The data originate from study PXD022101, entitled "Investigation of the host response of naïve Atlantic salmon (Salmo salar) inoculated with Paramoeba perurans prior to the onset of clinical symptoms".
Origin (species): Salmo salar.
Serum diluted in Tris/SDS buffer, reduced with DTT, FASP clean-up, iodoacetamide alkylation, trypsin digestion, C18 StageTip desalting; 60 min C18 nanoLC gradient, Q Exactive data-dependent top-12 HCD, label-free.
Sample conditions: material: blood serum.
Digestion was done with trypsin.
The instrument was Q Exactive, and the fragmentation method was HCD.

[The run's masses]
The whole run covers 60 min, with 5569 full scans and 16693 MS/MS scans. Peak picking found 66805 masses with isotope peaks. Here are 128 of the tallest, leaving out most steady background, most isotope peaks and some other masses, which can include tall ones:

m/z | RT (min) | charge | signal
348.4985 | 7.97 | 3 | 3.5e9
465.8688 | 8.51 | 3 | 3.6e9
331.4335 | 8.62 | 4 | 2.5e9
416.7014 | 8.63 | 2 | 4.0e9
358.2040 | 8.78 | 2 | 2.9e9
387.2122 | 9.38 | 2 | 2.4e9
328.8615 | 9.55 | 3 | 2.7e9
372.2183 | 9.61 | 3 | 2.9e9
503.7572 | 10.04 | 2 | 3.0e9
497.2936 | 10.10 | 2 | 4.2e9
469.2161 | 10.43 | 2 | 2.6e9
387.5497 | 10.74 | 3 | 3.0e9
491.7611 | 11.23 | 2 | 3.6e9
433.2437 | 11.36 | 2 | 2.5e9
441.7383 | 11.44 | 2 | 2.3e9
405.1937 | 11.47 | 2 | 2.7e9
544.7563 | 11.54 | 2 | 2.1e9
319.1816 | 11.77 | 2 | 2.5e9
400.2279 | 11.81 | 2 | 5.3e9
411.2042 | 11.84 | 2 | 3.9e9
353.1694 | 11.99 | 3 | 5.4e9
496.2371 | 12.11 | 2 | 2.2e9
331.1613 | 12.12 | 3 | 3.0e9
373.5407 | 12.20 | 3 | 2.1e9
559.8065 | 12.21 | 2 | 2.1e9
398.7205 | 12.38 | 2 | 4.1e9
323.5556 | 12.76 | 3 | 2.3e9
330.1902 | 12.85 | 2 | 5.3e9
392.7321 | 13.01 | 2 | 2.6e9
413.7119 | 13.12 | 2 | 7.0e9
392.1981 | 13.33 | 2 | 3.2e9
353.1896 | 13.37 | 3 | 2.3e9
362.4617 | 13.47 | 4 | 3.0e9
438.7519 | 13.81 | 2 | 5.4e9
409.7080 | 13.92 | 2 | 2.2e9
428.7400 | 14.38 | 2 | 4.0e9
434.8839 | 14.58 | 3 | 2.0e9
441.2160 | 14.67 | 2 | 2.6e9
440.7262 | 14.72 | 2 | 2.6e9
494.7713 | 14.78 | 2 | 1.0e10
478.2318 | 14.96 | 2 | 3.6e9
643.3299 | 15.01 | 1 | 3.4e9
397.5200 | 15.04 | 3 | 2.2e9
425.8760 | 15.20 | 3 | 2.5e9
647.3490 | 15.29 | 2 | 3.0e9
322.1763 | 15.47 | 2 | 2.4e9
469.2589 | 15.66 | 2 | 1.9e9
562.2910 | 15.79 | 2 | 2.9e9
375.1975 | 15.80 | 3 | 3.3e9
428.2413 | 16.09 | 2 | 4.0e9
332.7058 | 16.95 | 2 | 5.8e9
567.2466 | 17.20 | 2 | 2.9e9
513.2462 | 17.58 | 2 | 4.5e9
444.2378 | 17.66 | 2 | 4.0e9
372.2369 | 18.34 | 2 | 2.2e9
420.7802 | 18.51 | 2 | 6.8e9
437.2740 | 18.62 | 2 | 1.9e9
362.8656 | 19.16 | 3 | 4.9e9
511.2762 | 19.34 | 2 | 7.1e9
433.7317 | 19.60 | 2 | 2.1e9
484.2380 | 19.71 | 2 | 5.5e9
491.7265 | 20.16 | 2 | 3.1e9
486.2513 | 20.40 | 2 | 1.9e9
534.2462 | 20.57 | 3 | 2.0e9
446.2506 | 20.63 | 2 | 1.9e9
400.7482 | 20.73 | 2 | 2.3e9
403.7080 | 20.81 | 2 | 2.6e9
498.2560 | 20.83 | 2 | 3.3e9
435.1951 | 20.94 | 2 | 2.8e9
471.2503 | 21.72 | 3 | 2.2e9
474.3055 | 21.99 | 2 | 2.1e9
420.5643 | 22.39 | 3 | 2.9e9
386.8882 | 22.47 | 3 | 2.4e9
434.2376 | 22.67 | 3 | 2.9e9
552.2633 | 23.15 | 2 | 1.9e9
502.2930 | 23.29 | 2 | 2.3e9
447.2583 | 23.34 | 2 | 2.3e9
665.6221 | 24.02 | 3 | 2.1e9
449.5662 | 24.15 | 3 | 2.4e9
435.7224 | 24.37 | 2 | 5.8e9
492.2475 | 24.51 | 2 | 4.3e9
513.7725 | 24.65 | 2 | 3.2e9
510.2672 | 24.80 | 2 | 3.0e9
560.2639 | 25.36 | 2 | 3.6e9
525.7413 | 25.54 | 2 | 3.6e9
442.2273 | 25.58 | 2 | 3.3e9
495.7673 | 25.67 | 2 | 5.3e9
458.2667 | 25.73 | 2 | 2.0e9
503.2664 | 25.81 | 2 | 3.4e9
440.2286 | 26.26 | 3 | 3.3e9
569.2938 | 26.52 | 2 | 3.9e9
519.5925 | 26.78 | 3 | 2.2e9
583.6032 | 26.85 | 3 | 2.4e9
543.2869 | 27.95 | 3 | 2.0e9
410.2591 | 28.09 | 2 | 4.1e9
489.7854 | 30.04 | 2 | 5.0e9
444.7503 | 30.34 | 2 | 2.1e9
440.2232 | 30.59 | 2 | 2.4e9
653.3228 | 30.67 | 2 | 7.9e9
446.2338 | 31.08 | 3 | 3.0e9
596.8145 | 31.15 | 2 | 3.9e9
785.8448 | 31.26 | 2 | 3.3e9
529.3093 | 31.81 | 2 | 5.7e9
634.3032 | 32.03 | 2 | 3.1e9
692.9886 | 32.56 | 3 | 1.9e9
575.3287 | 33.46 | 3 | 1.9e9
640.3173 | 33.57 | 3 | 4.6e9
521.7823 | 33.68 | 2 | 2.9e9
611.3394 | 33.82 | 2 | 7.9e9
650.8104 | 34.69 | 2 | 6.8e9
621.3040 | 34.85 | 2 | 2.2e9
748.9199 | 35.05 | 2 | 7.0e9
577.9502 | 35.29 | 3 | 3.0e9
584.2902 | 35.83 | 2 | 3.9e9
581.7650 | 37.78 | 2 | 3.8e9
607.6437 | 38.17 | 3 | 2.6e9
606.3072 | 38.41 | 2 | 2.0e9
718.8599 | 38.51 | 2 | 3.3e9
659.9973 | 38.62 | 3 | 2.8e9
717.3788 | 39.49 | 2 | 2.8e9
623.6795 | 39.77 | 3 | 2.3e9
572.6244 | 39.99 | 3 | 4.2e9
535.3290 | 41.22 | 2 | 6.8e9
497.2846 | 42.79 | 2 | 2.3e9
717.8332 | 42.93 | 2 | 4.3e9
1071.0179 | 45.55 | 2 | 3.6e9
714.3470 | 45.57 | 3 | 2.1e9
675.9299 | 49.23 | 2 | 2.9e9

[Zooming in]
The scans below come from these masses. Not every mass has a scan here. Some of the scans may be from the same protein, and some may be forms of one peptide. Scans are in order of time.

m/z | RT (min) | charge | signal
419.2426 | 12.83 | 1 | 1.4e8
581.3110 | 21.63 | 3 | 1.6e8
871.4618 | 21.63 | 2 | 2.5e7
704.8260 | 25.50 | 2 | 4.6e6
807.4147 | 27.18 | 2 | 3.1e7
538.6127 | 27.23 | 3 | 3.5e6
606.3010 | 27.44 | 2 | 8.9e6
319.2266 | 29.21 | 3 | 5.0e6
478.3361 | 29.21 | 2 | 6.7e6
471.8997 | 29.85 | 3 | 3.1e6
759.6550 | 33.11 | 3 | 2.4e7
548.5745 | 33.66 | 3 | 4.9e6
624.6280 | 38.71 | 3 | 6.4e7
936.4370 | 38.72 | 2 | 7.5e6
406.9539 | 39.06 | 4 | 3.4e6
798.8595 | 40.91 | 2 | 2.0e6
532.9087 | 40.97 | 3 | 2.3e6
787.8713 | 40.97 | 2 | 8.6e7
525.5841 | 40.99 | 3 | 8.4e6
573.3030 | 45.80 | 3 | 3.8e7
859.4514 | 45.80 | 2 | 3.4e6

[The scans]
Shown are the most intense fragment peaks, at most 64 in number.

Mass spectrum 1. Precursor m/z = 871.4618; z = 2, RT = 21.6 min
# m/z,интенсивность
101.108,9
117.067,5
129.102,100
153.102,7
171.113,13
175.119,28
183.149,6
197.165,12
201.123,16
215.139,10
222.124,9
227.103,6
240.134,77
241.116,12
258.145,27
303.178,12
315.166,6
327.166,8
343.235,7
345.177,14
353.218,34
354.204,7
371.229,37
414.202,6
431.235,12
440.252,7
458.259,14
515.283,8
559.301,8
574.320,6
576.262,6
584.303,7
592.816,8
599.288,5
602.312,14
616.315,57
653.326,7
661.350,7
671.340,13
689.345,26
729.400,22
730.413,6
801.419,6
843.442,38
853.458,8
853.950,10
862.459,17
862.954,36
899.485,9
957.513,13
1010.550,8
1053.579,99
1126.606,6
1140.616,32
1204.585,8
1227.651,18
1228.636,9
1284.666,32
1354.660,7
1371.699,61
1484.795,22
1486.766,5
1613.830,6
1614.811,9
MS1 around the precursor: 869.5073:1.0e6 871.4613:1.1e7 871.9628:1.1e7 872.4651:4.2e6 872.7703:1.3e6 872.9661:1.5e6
Peptide: KEISGSSPINLGQQQR
Certainty: 0.99
Source protein: Sex hormone-binding globulin (shbg, A0A1S3N6W1)
Identified fragments: 101.11: a1+ | 171.11: internal LG | 175.12: y1+ | 201.12: internal IS | 240.13: b2-H2O+ | 241.12: b2-NH3+ | 258.15: b2+ | 303.18: y2+ | 343.24: a3+ | 345.18: internal ISGS | 353.22: b3-H2O+ | 354.20: b3-NH3+ | 371.23: b3+ | 431.24: y3+ | 440.25: b4-H2O+ | 458.26: b4+ | 515.28: b5+ | 559.30: y4+ | 574.32: a6+ | 584.30: b6-H2O+ | 599.29: y5-NH3+ | 602.31: b6+ | 616.32: y5+ | 661.35: a7+ | 671.34: b7-H2O+ | 689.35: b7+ | 729.40: y6+ | 843.44: y7+ | 862.46: precursor-H2O++ | 862.95: precursor-NH3++ | 899.49: b9+ | 1053.58: y9+ | 1126.61: b11+ | 1140.62: y10+ | 1227.65: y11+ | 1284.67: y12+ | 1354.66: y13-NH3+ | 1371.70: y13+ | 1484.80: y14+ | 1613.83: y15+

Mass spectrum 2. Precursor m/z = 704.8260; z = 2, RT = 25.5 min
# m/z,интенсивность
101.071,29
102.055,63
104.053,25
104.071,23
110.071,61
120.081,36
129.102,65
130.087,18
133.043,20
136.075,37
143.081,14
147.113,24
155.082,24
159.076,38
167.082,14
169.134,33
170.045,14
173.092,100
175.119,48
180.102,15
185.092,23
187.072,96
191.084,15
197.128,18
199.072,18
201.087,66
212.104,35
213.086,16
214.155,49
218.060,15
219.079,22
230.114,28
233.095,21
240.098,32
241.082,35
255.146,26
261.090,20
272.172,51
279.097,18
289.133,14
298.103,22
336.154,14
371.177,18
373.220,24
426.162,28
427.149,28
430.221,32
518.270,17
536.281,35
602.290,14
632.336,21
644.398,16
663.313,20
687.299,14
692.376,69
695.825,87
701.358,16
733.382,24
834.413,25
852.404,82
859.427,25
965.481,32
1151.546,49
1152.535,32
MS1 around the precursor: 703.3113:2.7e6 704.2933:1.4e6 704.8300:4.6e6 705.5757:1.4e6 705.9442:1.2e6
Peptide: QEGELC(cam)GVYTPR
Certainty: 0.90
Source protein: Insulin-like growth factor-binding protein 2-A (LOC123723654, A0ABM3D4X9)
Identified fragments: 101.07: a1+ | 102.06: immonium E | 133.04: immonium C(cam) | 136.08: immonium Y | 175.12: y1+ | 230.11: a2+ | 240.10: b2-H2O+ | 241.08: b2-NH3+ | 255.15: y2-NH3+ | 272.17: y2+ | 298.10: b3-NH3+ | 373.22: y3+ | 426.16: b4-H2O+ | 427.15: b4-NH3+ | 518.27: y4-H2O+ | 536.28: y4+ | 692.38: y6+ | 695.83: precursor-H2O++ | 852.40: y7+ | 965.48: y8+ | 1151.55: y10+

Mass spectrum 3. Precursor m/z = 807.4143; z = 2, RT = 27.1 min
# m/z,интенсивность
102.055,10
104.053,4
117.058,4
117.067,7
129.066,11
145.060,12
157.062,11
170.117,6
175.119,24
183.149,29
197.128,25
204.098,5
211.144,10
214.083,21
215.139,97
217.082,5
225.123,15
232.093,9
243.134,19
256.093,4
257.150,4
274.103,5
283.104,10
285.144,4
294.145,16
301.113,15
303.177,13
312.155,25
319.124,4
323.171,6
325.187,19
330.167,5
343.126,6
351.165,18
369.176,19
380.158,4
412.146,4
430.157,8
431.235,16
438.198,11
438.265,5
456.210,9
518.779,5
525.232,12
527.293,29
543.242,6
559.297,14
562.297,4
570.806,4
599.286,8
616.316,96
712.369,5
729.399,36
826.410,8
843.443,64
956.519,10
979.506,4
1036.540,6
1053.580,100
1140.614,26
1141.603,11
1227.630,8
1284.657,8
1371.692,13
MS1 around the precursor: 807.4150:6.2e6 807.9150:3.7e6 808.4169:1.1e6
Against scan 1, the neutral mass is about 128.10 Da lighter. Shared peaks include that scan's y4+, y5+, y6+, y7+, y9+, y10+, y12+ and y13+. Shifted by that mass: that scan's b3+ to 243.13 (b2+ here), b4+ to 330.17 (b3+ here).
Peptide: EISGSSPINLGQQQR
Certainty: 0.99
Source protein: Sex hormone-binding globulin (shbg, A0A1S3N6W1)
Identified fragments: 102.06: a1+ | 117.07: internal SG-CO | 145.06: internal SG | 175.12: y1+ | 183.15: internal PI-CO | 211.14: internal PI | 214.08: internal SGS-H2O | 215.14: a2+ | 225.12: b2-H2O+ | 232.09: internal SGS | 243.13: b2+ | 303.18: y2+ | 312.16: b3-H2O+ | 319.12: internal SGSS | 325.19: internal PIN | 330.17: b3+ | 369.18: b4-H2O+ | 431.24: y3+ | 456.21: b5-H2O+ | 518.78: y9-NH3++ | 527.29: y9++ | 543.24: b6-H2O+ | 559.30: y4+ | 562.30: y10-NH3++ | 570.81: y10++ | 599.29: y5-NH3+ | 616.32: y5+ | 712.37: y6-NH3+ | 729.40: y6+ | 826.41: y7-NH3+ | 843.44: y7+ | 956.52: y8+ | 1053.58: y9+ | 1140.61: y10+ | 1284.66: y12+ | 1371.69: y13+

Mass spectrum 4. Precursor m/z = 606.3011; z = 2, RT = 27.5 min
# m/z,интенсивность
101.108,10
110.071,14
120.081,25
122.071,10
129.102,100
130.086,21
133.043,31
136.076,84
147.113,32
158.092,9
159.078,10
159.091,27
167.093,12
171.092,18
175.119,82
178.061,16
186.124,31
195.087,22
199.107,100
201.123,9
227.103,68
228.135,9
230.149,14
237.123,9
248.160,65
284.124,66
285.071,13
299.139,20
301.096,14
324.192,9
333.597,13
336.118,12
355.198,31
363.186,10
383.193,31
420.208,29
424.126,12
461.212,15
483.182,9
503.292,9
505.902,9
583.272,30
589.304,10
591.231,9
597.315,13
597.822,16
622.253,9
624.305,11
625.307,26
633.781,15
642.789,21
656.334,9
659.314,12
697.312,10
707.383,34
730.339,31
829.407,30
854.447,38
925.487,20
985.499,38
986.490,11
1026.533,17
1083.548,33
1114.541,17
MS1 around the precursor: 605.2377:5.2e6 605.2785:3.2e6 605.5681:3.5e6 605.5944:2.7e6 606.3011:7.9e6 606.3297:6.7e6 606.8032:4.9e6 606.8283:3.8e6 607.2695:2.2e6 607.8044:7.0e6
Peptide: PEGVVFYGDTK
Certainty: 0.99
Source protein: Sex hormone-binding globulin (shbg, A0A1S3N6W1)
Identified fragments: 101.11: immonium K | 120.08: immonium F | 129.10: y1-H2O+ | 130.09: y1-NH3+ | 136.08: immonium Y | 147.11: y1+ | 199.11: a2+ | 227.10: b2+ | 230.15: y2-H2O+ | 248.16: y2+ | 284.12: b3+ | 336.12: internal YGD | 355.20: a4+ | 363.19: y3+ | 383.19: b4+ | 420.21: y4+ | 583.27: y5+ | 730.34: y6+ | 829.41: y7+ | 985.50: y9+ | 1114.54: y10+

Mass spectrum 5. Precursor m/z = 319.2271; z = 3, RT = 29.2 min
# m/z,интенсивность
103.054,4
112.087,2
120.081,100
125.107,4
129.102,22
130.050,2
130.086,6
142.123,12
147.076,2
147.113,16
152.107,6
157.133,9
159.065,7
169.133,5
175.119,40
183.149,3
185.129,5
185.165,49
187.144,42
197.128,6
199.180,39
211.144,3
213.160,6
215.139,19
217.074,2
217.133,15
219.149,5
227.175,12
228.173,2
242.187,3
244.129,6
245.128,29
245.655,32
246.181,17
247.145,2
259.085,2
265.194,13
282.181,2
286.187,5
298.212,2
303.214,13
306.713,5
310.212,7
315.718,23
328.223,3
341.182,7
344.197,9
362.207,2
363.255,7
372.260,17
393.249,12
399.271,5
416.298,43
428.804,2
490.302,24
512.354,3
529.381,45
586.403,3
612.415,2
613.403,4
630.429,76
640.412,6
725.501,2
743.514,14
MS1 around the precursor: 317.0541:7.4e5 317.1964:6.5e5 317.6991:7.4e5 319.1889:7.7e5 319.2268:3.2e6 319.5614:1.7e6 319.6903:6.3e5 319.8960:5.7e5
Peptide: VILTILKR
Certainty: 0.99
Source protein: Sex hormone-binding globulin (shbg, A0A1S3N6W1)
Identified fragments: 112.09: immonium R-NH3 | 175.12: y1+ | 185.17: a2+ | 187.14: internal LT-CO | 197.13: internal LT-H2O | 199.18: internal IL-CO | 213.16: b2+ | 215.14: internal LT | 227.18: internal IL | 242.19: internal LK | 265.19: y4++ | 286.19: y2-NH3+ | 303.21: y2+ | 306.71: y5-H2O++ | 310.21: internal ILT-H2O | 315.72: y5++ | 328.22: internal ILT | 363.26: y6-H2O++ | 372.26: y6++ | 399.27: y3-NH3+ | 416.30: y3+ | 428.80: y7++ | 512.35: y4-NH3+ | 529.38: y4+ | 612.42: y5-H2O+ | 613.40: y5-NH3+ | 630.43: y5+ | 725.50: y6-H2O+ | 743.51: y6+

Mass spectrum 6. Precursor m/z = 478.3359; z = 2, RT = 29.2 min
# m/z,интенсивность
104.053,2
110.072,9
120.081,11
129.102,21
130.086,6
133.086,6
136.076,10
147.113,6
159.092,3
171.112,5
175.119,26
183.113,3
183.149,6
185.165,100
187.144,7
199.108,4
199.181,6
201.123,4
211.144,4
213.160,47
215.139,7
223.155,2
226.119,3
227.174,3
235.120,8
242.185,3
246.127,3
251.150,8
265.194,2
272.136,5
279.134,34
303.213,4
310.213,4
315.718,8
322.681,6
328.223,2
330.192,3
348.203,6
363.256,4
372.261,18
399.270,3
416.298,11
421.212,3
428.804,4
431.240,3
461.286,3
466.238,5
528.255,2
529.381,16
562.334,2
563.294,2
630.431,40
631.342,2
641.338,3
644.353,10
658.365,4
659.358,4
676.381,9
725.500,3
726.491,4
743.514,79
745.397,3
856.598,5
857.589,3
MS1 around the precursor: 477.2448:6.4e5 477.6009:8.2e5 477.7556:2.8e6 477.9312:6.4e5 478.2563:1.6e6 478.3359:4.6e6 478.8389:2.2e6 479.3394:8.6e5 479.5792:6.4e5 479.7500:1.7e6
The same neutral mass as scan 5, in a different charge state and at about the same time. Recurring here: that scan's y3+, y4+, y4++, y5+, y5++, y6+, y6++ and y7++.
Peptide: VILTILKR
Certainty: 0.99
Source protein: Sex hormone-binding globulin (shbg, A0A1S3N6W1)
Identified fragments: 175.12: y1+ | 185.17: a2+ | 187.14: internal LT-CO | 199.18: internal IL-CO | 213.16: b2+ | 215.14: internal LT | 227.17: internal IL | 242.19: internal LK | 265.19: y4++ | 303.21: y2+ | 310.21: internal ILT-H2O | 315.72: y5++ | 328.22: internal ILT | 363.26: y6-H2O++ | 372.26: y6++ | 399.27: y3-NH3+ | 416.30: y3+ | 428.80: y7++ | 529.38: y4+ | 630.43: y5+ | 725.50: y6-H2O+ | 726.49: y6-NH3+ | 743.51: y6+ | 856.60: y7+

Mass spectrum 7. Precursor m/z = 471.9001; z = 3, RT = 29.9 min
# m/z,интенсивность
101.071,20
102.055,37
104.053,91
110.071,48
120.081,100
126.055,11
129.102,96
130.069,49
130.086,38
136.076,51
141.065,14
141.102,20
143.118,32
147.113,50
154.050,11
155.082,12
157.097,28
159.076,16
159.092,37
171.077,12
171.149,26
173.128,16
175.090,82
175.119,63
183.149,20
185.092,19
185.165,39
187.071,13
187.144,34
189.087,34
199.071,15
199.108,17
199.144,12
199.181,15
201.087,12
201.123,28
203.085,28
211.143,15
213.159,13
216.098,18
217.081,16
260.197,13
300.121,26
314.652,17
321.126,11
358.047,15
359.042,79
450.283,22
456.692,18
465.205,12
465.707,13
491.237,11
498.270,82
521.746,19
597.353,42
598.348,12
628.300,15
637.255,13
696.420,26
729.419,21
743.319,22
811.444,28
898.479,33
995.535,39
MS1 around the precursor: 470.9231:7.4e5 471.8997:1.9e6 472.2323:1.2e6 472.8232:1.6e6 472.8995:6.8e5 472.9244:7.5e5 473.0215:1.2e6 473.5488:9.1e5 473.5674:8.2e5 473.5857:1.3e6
Peptide: MASEPSDVFFKR
Certainty: 0.99
Source protein: Collagen alpha-3(VI) chain isoform X1 (LOC106586061, A0ABM3DYG7)
Identified fragments: 102.06: immonium E | 104.05: immonium M | 120.08: immonium F | 175.09: a2+ | 175.12: y1+ | 203.09: b2+ | 300.12: internal PSD | 450.28: y3+ | 498.27: y8++ | 597.35: y4+ | 696.42: y5+ | 811.44: y6+ | 898.48: y7+ | 995.54: y8+

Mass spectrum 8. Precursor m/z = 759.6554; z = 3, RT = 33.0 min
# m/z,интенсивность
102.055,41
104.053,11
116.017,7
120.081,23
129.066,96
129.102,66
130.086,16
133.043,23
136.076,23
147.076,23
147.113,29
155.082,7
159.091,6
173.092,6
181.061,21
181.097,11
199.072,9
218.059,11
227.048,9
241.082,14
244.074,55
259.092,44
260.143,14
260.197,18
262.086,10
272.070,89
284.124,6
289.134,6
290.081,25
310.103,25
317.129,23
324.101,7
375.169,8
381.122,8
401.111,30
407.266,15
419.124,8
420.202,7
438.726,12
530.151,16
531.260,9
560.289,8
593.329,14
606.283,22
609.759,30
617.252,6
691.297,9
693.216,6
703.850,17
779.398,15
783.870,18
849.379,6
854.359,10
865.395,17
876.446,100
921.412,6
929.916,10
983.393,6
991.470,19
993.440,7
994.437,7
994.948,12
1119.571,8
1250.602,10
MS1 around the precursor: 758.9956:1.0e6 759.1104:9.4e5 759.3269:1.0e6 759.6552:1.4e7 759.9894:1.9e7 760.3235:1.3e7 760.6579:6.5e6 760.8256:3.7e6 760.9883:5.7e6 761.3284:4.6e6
Peptide: EC(cam)EEYC(cam)GVMKDPGEGEFLK
Certainty: 0.99
Source protein: Protein AMBP (LOC100136563, A0A1S3LTS1)
Identified fragments: 102.06: a1+ | 104.05: immonium M | 120.08: immonium F | 129.10: y1-H2O+ | 130.09: y1-NH3+ | 133.04: immonium C(cam) | 136.08: immonium Y | 147.11: y1+ | 155.08: internal PG | 218.06: internal C(cam)G | 241.08: internal EE-H2O | 259.09: internal EE | 260.14: y4-NH3++ | 260.20: y2+ | 262.09: a2+ | 272.07: b2-H2O+ | 284.12: internal PGE | 290.08: b2+ | 317.13: internal C(cam)GV | 324.10: internal YC(cam) | 375.17: internal MKD | 381.12: internal YC(cam)G | 401.11: b3-H2O+ | 407.27: y3+ | 419.12: b3+ | 438.73: y8++ | 530.15: b4-H2O+ | 560.29: y10++ | 593.33: y5+ | 617.25: internal PGEGEF | 693.22: b5-H2O+ | 703.85: y13++ | 779.40: y7+ | 783.87: y14++ | 865.40: y15++ | 876.45: y8+ | 921.41: y16-NH3++ | 929.92: y16++ | 991.47: y9+ | 994.44: y17++ | 1119.57: y10+ | 1250.60: y11+

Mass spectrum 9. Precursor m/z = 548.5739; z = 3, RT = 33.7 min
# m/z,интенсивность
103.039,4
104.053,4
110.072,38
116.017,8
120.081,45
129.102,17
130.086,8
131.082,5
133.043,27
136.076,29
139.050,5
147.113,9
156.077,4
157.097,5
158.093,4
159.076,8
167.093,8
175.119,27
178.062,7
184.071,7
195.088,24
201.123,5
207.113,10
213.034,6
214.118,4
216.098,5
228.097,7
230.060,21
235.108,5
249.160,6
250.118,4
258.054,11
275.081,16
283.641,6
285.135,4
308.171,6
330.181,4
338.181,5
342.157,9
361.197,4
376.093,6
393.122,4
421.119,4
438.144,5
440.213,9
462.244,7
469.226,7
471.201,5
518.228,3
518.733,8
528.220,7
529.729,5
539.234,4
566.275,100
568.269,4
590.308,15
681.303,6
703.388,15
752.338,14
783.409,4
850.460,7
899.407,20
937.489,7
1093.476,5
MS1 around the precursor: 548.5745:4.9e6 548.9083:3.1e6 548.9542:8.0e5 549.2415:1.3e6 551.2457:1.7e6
Peptide: C(cam)NYLGHFADPMYR
Certainty: 0.99
Source protein: Thrombospondin-1 (LOC106571097, A0A1S3M8F6)
Identified fragments: 104.05: immonium M | 110.07: immonium H | 120.08: immonium F | 133.04: a1+ | 136.08: immonium Y | 158.09: y1-NH3+ | 167.09: internal GH-CO | 175.12: y1+ | 195.09: internal GH | 258.05: b2-NH3+ | 275.08: b2+ | 283.64: y4++ | 285.14: internal HF | 308.17: internal LGH | 338.18: y2+ | 342.16: internal GHF | 421.12: b3-NH3+ | 438.14: b3+ | 469.23: y3+ | 471.20: internal HFAD | 518.73: y8++ | 566.28: y4+ | 681.30: y5+ | 752.34: y6+ | 899.41: y7+

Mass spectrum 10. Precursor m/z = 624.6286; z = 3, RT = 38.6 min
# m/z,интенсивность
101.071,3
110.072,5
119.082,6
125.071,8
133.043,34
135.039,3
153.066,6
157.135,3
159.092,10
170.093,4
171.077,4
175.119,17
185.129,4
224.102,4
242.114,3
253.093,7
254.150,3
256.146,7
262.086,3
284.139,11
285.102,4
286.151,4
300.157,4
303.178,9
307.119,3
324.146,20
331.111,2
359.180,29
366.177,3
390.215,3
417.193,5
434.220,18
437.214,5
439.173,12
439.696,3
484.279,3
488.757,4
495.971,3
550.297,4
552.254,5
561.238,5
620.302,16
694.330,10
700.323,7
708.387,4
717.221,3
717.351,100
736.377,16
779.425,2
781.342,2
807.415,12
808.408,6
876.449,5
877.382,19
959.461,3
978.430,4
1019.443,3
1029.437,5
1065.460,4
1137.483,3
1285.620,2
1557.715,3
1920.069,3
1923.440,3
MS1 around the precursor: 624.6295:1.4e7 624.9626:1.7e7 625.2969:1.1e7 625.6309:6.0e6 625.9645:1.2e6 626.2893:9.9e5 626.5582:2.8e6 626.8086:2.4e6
Peptide: WHDIAIASTC(cam)PWMQR
Certainty: 0.99
Source protein: Protein AMBP (LOC100136563, A0A1S3LTS1)
Identified fragments: 101.07: immonium Q | 110.07: immonium H | 133.04: immonium C(cam) | 157.14: internal IA-CO | 159.09: immonium W | 175.12: y1+ | 185.13: internal IA | 253.09: internal HD | 256.15: internal PW-CO | 262.09: internal TC(cam) | 284.14: internal PW | 286.15: y2-NH3+ | 300.16: internal DIA | 303.18: y2+ | 324.15: b2+ | 359.18: y5++ | 366.18: internal HDI | 417.19: y3-NH3+ | 434.22: y3+ | 437.21: internal HDIA | 439.17: b3+ | 552.25: b4+ | 620.30: y4+ | 700.32: y5-NH3+ | 708.39: a6+ | 717.35: y5+ | 736.38: b6+ | 779.43: a7+ | 807.42: b7+ | 877.38: y6+ | 978.43: y7+ | 1065.46: y8+

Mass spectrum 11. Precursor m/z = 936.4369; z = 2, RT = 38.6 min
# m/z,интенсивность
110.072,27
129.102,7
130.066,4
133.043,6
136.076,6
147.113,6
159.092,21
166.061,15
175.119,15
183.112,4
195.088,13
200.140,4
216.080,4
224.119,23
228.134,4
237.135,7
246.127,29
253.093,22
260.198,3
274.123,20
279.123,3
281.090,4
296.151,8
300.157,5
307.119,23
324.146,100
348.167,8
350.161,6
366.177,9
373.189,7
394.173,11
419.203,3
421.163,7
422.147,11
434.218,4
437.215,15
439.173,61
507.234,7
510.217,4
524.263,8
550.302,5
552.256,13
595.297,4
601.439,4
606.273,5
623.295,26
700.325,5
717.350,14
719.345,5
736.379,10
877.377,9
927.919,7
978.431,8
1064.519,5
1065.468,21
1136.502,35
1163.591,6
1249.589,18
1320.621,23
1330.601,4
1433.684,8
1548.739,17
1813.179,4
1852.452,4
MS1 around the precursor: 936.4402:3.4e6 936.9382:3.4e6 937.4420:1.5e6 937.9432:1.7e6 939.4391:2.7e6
Same neutral mass as scan 10, at another charge and at about the same time. Shared peaks include that scan's b4+, b6+, y1+, y3+, y5+, y6+, y7+ and y8+.
Peptide: WHDIAIASTC(cam)PWMQR
Certainty: 0.99
Source protein: Protein AMBP (LOC100136563, A0A1S3LTS1)
Identified fragments: 110.07: immonium H | 133.04: immonium C(cam) | 159.09: immonium W | 175.12: y1+ | 253.09: internal HD | 296.15: a2+ | 300.16: internal DIA | 324.15: b2+ | 366.18: internal HDI | 421.16: b3-H2O+ | 434.22: y3+ | 437.22: internal HDIA | 439.17: b3+ | 524.26: a4+ | 552.26: b4+ | 595.30: a5+ | 623.30: b5+ | 700.33: y5-NH3+ | 717.35: y5+ | 736.38: b6+ | 877.38: y6+ | 927.92: precursor-NH3++ | 978.43: y7+ | 1065.47: y8+ | 1136.50: y9+ | 1249.59: y10+ | 1320.62: y11+ | 1548.74: y13+

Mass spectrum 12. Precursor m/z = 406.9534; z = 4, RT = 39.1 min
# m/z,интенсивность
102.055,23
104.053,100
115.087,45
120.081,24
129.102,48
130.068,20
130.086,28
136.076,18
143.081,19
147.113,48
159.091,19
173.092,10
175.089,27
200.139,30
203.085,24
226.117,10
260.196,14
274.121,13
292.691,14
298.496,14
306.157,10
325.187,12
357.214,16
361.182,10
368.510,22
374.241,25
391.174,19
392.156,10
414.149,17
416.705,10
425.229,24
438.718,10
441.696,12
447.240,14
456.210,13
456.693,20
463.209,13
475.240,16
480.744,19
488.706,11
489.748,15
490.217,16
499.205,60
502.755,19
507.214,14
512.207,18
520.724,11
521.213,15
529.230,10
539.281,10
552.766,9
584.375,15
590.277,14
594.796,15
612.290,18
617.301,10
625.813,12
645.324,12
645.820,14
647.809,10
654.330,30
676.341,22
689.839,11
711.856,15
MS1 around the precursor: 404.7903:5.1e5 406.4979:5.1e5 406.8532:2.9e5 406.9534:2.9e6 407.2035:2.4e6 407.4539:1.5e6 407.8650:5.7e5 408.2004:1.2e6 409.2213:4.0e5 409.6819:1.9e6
Peptide: no confident match

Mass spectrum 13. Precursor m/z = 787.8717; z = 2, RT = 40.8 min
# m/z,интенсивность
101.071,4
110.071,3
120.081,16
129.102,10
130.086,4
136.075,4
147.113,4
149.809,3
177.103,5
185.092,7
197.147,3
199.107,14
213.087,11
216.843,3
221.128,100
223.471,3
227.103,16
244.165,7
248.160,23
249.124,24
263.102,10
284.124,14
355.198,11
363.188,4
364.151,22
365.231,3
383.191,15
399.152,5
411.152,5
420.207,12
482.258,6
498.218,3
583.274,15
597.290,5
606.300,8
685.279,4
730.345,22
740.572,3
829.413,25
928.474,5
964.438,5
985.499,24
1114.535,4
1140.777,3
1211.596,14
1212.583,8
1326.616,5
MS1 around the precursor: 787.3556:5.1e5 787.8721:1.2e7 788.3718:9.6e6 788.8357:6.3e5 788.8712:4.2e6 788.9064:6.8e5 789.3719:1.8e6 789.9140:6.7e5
Relative to scan 4, this peptide measures about 363.14 Da heavier. Recurring here: that scan's y2+, y3+, y4+, y5+, y6+, y7+, y9+ and y10+.
Peptide: TFDPEGVVFYGDTK
Certainty: 0.99
Source protein: Sex hormone-binding globulin (shbg, A0A1S3N6W1)
Identified fragments: 120.08: immonium F | 129.10: y1-H2O+ | 130.09: y1-NH3+ | 136.08: immonium Y | 147.11: y1+ | 185.09: internal DP-CO | 199.11: internal PE-CO | 213.09: internal DP | 221.13: a2+ | 227.10: internal PE | 248.16: y2+ | 249.12: b2+ | 263.10: internal FD | 284.12: internal PEG | 363.19: y3+ | 364.15: b3+ | 383.19: internal PEGV | 399.15: internal DPEG | 420.21: y4+ | 482.26: internal PEGVV | 583.27: y5+ | 597.29: y11-H2O++ | 606.30: y11++ | 730.35: y6+ | 829.41: y7+ | 928.47: y8+ | 985.50: y9+ | 1114.54: y10+ | 1211.60: y11+ | 1326.62: y12+

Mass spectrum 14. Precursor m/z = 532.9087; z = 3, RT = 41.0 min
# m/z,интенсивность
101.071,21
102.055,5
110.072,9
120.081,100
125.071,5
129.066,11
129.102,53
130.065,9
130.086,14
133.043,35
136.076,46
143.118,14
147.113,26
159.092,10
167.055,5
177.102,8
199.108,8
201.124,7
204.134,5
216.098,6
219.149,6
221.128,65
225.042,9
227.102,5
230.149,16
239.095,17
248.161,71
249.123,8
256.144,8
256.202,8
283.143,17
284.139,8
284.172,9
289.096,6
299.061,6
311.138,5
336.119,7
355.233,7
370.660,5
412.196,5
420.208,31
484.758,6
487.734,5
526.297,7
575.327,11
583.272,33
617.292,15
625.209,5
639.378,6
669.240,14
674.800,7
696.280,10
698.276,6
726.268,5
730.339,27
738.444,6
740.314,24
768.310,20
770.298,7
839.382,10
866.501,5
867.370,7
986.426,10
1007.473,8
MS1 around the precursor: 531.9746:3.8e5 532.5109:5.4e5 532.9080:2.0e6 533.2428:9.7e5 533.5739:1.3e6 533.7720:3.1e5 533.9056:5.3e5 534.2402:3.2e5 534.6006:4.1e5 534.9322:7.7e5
Against scan 13, this peptide measures about 21.98 Da heavier. The peaks in common include that scan's b2+, y1+, y2+, y4+, y5+ and y6+. Shifted by that mass, divided by the ion's charge: scan 13's y11++ to 617.29.
Peptide: TFDPEGVVFYGDTK with a sodium ion in place of a proton (+21.982 Da) (unlocalised)
Certainty: 0.90
Source protein: Sex hormone-binding globulin (shbg, A0A1S3N6W1)
Identified fragments: 120.08: immonium F | 129.10: y1-H2O+ | 130.09: y1-NH3+ | 136.08: immonium Y | 147.11: y1+ | 221.13: a2+ | 230.15: y2-H2O+ | 248.16: y2+ | 249.12: b2+ | 283.14: internal FY-CO | 311.14: internal FY | 336.12: internal YGD | 420.21: y4+ | 583.27: y5+ | 617.29: y11++ | 669.24: b6+ | 674.80: y12++ | 730.34: y6+ | 768.31: b7+

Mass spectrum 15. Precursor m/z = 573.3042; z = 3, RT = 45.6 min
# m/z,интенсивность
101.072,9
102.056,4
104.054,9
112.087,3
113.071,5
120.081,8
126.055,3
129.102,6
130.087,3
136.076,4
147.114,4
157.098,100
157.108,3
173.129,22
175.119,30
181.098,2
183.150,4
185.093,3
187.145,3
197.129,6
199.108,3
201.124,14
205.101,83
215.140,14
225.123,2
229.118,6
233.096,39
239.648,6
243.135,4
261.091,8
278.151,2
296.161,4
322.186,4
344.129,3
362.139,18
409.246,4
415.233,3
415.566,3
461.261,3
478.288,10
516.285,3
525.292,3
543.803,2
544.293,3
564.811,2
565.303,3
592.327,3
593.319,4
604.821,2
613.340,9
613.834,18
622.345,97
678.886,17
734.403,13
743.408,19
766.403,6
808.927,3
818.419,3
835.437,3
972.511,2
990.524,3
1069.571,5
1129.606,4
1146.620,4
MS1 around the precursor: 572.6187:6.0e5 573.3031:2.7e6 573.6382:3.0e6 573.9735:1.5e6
Peptide: TMELPPTILEDFRR
Certainty: 0.99
Source protein: Protein AMBP (LOC100136563, A0A1S3LTS1)
Identified fragments: 102.06: immonium E | 104.05: immonium M | 112.09: immonium R-NH3 | 120.08: immonium F | 157.11: y1-H2O+ | 175.12: y1+ | 181.10: internal PT-H2O | 187.15: internal TI-CO | 197.13: internal TI-H2O | 199.11: internal PT | 205.10: a2+ | 215.14: internal TI | 225.12: internal EL-H2O | 233.10: b2+ | 239.65: y3++ | 243.14: internal EL | 261.09: internal ME | 278.15: internal PPT-H2O | 296.16: internal PPT | 344.13: b3-H2O+ | 362.14: b3+ | 409.25: internal LPPT | 461.26: y3-NH3+ | 478.29: y3+ | 516.29: y8-H2O++ | 525.29: y8++ | 564.81: y9-H2O++ | 565.30: y9-NH3++ | 593.32: y4+ | 613.34: y10-H2O++ | 613.83: y10-NH3++ | 622.35: y10++ | 678.89: y11++ | 734.40: y12-H2O++ | 743.41: y12++ | 808.93: y13++ | 818.42: y6-NH3+ | 835.44: y6+ | 1129.61: y9-NH3+ | 1146.62: y9+

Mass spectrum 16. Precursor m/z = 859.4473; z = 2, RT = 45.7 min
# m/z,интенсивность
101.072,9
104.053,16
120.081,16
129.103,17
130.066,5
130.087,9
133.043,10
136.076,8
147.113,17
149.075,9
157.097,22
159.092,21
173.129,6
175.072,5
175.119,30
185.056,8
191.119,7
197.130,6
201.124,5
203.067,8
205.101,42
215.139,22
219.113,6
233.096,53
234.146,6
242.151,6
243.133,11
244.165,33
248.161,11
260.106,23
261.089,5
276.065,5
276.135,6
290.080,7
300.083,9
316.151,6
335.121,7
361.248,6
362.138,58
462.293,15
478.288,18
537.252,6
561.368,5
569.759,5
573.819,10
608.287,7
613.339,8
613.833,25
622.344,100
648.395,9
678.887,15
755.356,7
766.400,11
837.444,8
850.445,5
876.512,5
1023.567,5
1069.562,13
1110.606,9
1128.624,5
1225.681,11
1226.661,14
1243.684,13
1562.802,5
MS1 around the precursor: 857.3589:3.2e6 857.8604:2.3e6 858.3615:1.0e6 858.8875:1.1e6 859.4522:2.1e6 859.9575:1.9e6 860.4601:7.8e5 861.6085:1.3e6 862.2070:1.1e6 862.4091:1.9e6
The same neutral mass as scan 15, in a different charge state and at about the same time. The peaks in common include that scan's b2+, b3+, y1+, y3+, y10++ and y11++.
Peptide: TMELPPTILEDFRR
Certainty: 0.90
Source protein: Protein AMBP (LOC100136563, A0A1S3LTS1)
Identified fragments: 104.05: immonium M | 120.08: immonium F | 175.12: y1+ | 197.13: internal TI-H2O | 205.10: a2+ | 215.14: internal TI | 233.10: b2+ | 243.13: internal EL | 261.09: internal ME | 362.14: b3+ | 478.29: y3+ | 573.82: y9++ | 613.34: y10-H2O++ | 613.83: y10-NH3++ | 622.34: y10++ | 678.89: y11++ | 850.45: precursor-H2O++ | 1128.62: y9-H2O+ | 1226.66: y10-NH3+ | 1243.68: y10+

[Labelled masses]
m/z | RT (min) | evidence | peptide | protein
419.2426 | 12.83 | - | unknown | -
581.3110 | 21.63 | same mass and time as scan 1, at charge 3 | KEISGSSPINLGQQQR | shbg
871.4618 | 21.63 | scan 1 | KEISGSSPINLGQQQR | shbg
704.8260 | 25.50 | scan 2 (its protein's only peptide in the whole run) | QEGELC(cam)GVYTPR | Insulin-like growth factor-binding protein 2-A (A0ABM3D4X9) (rests on one peptide)
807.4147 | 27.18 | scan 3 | EISGSSPINLGQQQR | shbg
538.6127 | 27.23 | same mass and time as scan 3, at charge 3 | EISGSSPINLGQQQR | shbg
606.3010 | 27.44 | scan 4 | PEGVVFYGDTK | shbg
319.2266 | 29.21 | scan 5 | VILTILKR | shbg
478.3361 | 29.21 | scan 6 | VILTILKR | shbg
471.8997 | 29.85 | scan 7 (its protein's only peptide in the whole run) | MASEPSDVFFKR | Collagen alpha-3(VI) chain isoform X1 (A0ABM3DYG7) (rests on one peptide)
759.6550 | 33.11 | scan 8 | EC(cam)EEYC(cam)GVMKDPGEGEFLK | Protein AMBP (A0A1S3LTS1)
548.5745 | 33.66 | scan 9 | C(cam)NYLGHFADPMYR | Thrombospondin-1 (A0A1S3M8F6)
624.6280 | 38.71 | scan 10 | WHDIAIASTC(cam)PWMQR | Protein AMBP (A0A1S3LTS1)
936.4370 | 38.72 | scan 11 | WHDIAIASTC(cam)PWMQR | Protein AMBP (A0A1S3LTS1)
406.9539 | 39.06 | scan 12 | unknown | -
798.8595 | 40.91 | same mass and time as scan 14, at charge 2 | TFDPEGVVFYGDTK + a sodium ion in place of a proton (+21.982 Da) (site open) | shbg
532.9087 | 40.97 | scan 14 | TFDPEGVVFYGDTK + a sodium ion in place of a proton (+21.982 Da) (site open) | shbg
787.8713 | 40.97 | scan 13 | TFDPEGVVFYGDTK | shbg
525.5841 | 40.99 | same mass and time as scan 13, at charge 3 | TFDPEGVVFYGDTK | shbg
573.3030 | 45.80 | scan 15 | TMELPPTILEDFRR | Protein AMBP (A0A1S3LTS1)
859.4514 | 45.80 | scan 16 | TMELPPTILEDFRR | Protein AMBP (A0A1S3LTS1)

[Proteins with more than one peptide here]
- Scans 1, 3, 4, 5, 6, 13 and 14: 5 peptides of Sex hormone-binding globulin (shbg, A0A1S3N6W1). These scans cover residues 34-49, 76-89 and 288-295 of its 397 residues.
- Scans 8, 10, 11, 15 and 16: 3 peptides of Protein AMBP (LOC100136563, A0A1S3LTS1). These scans cover residues 43-57, 153-166 and 336-354 of its 356 residues.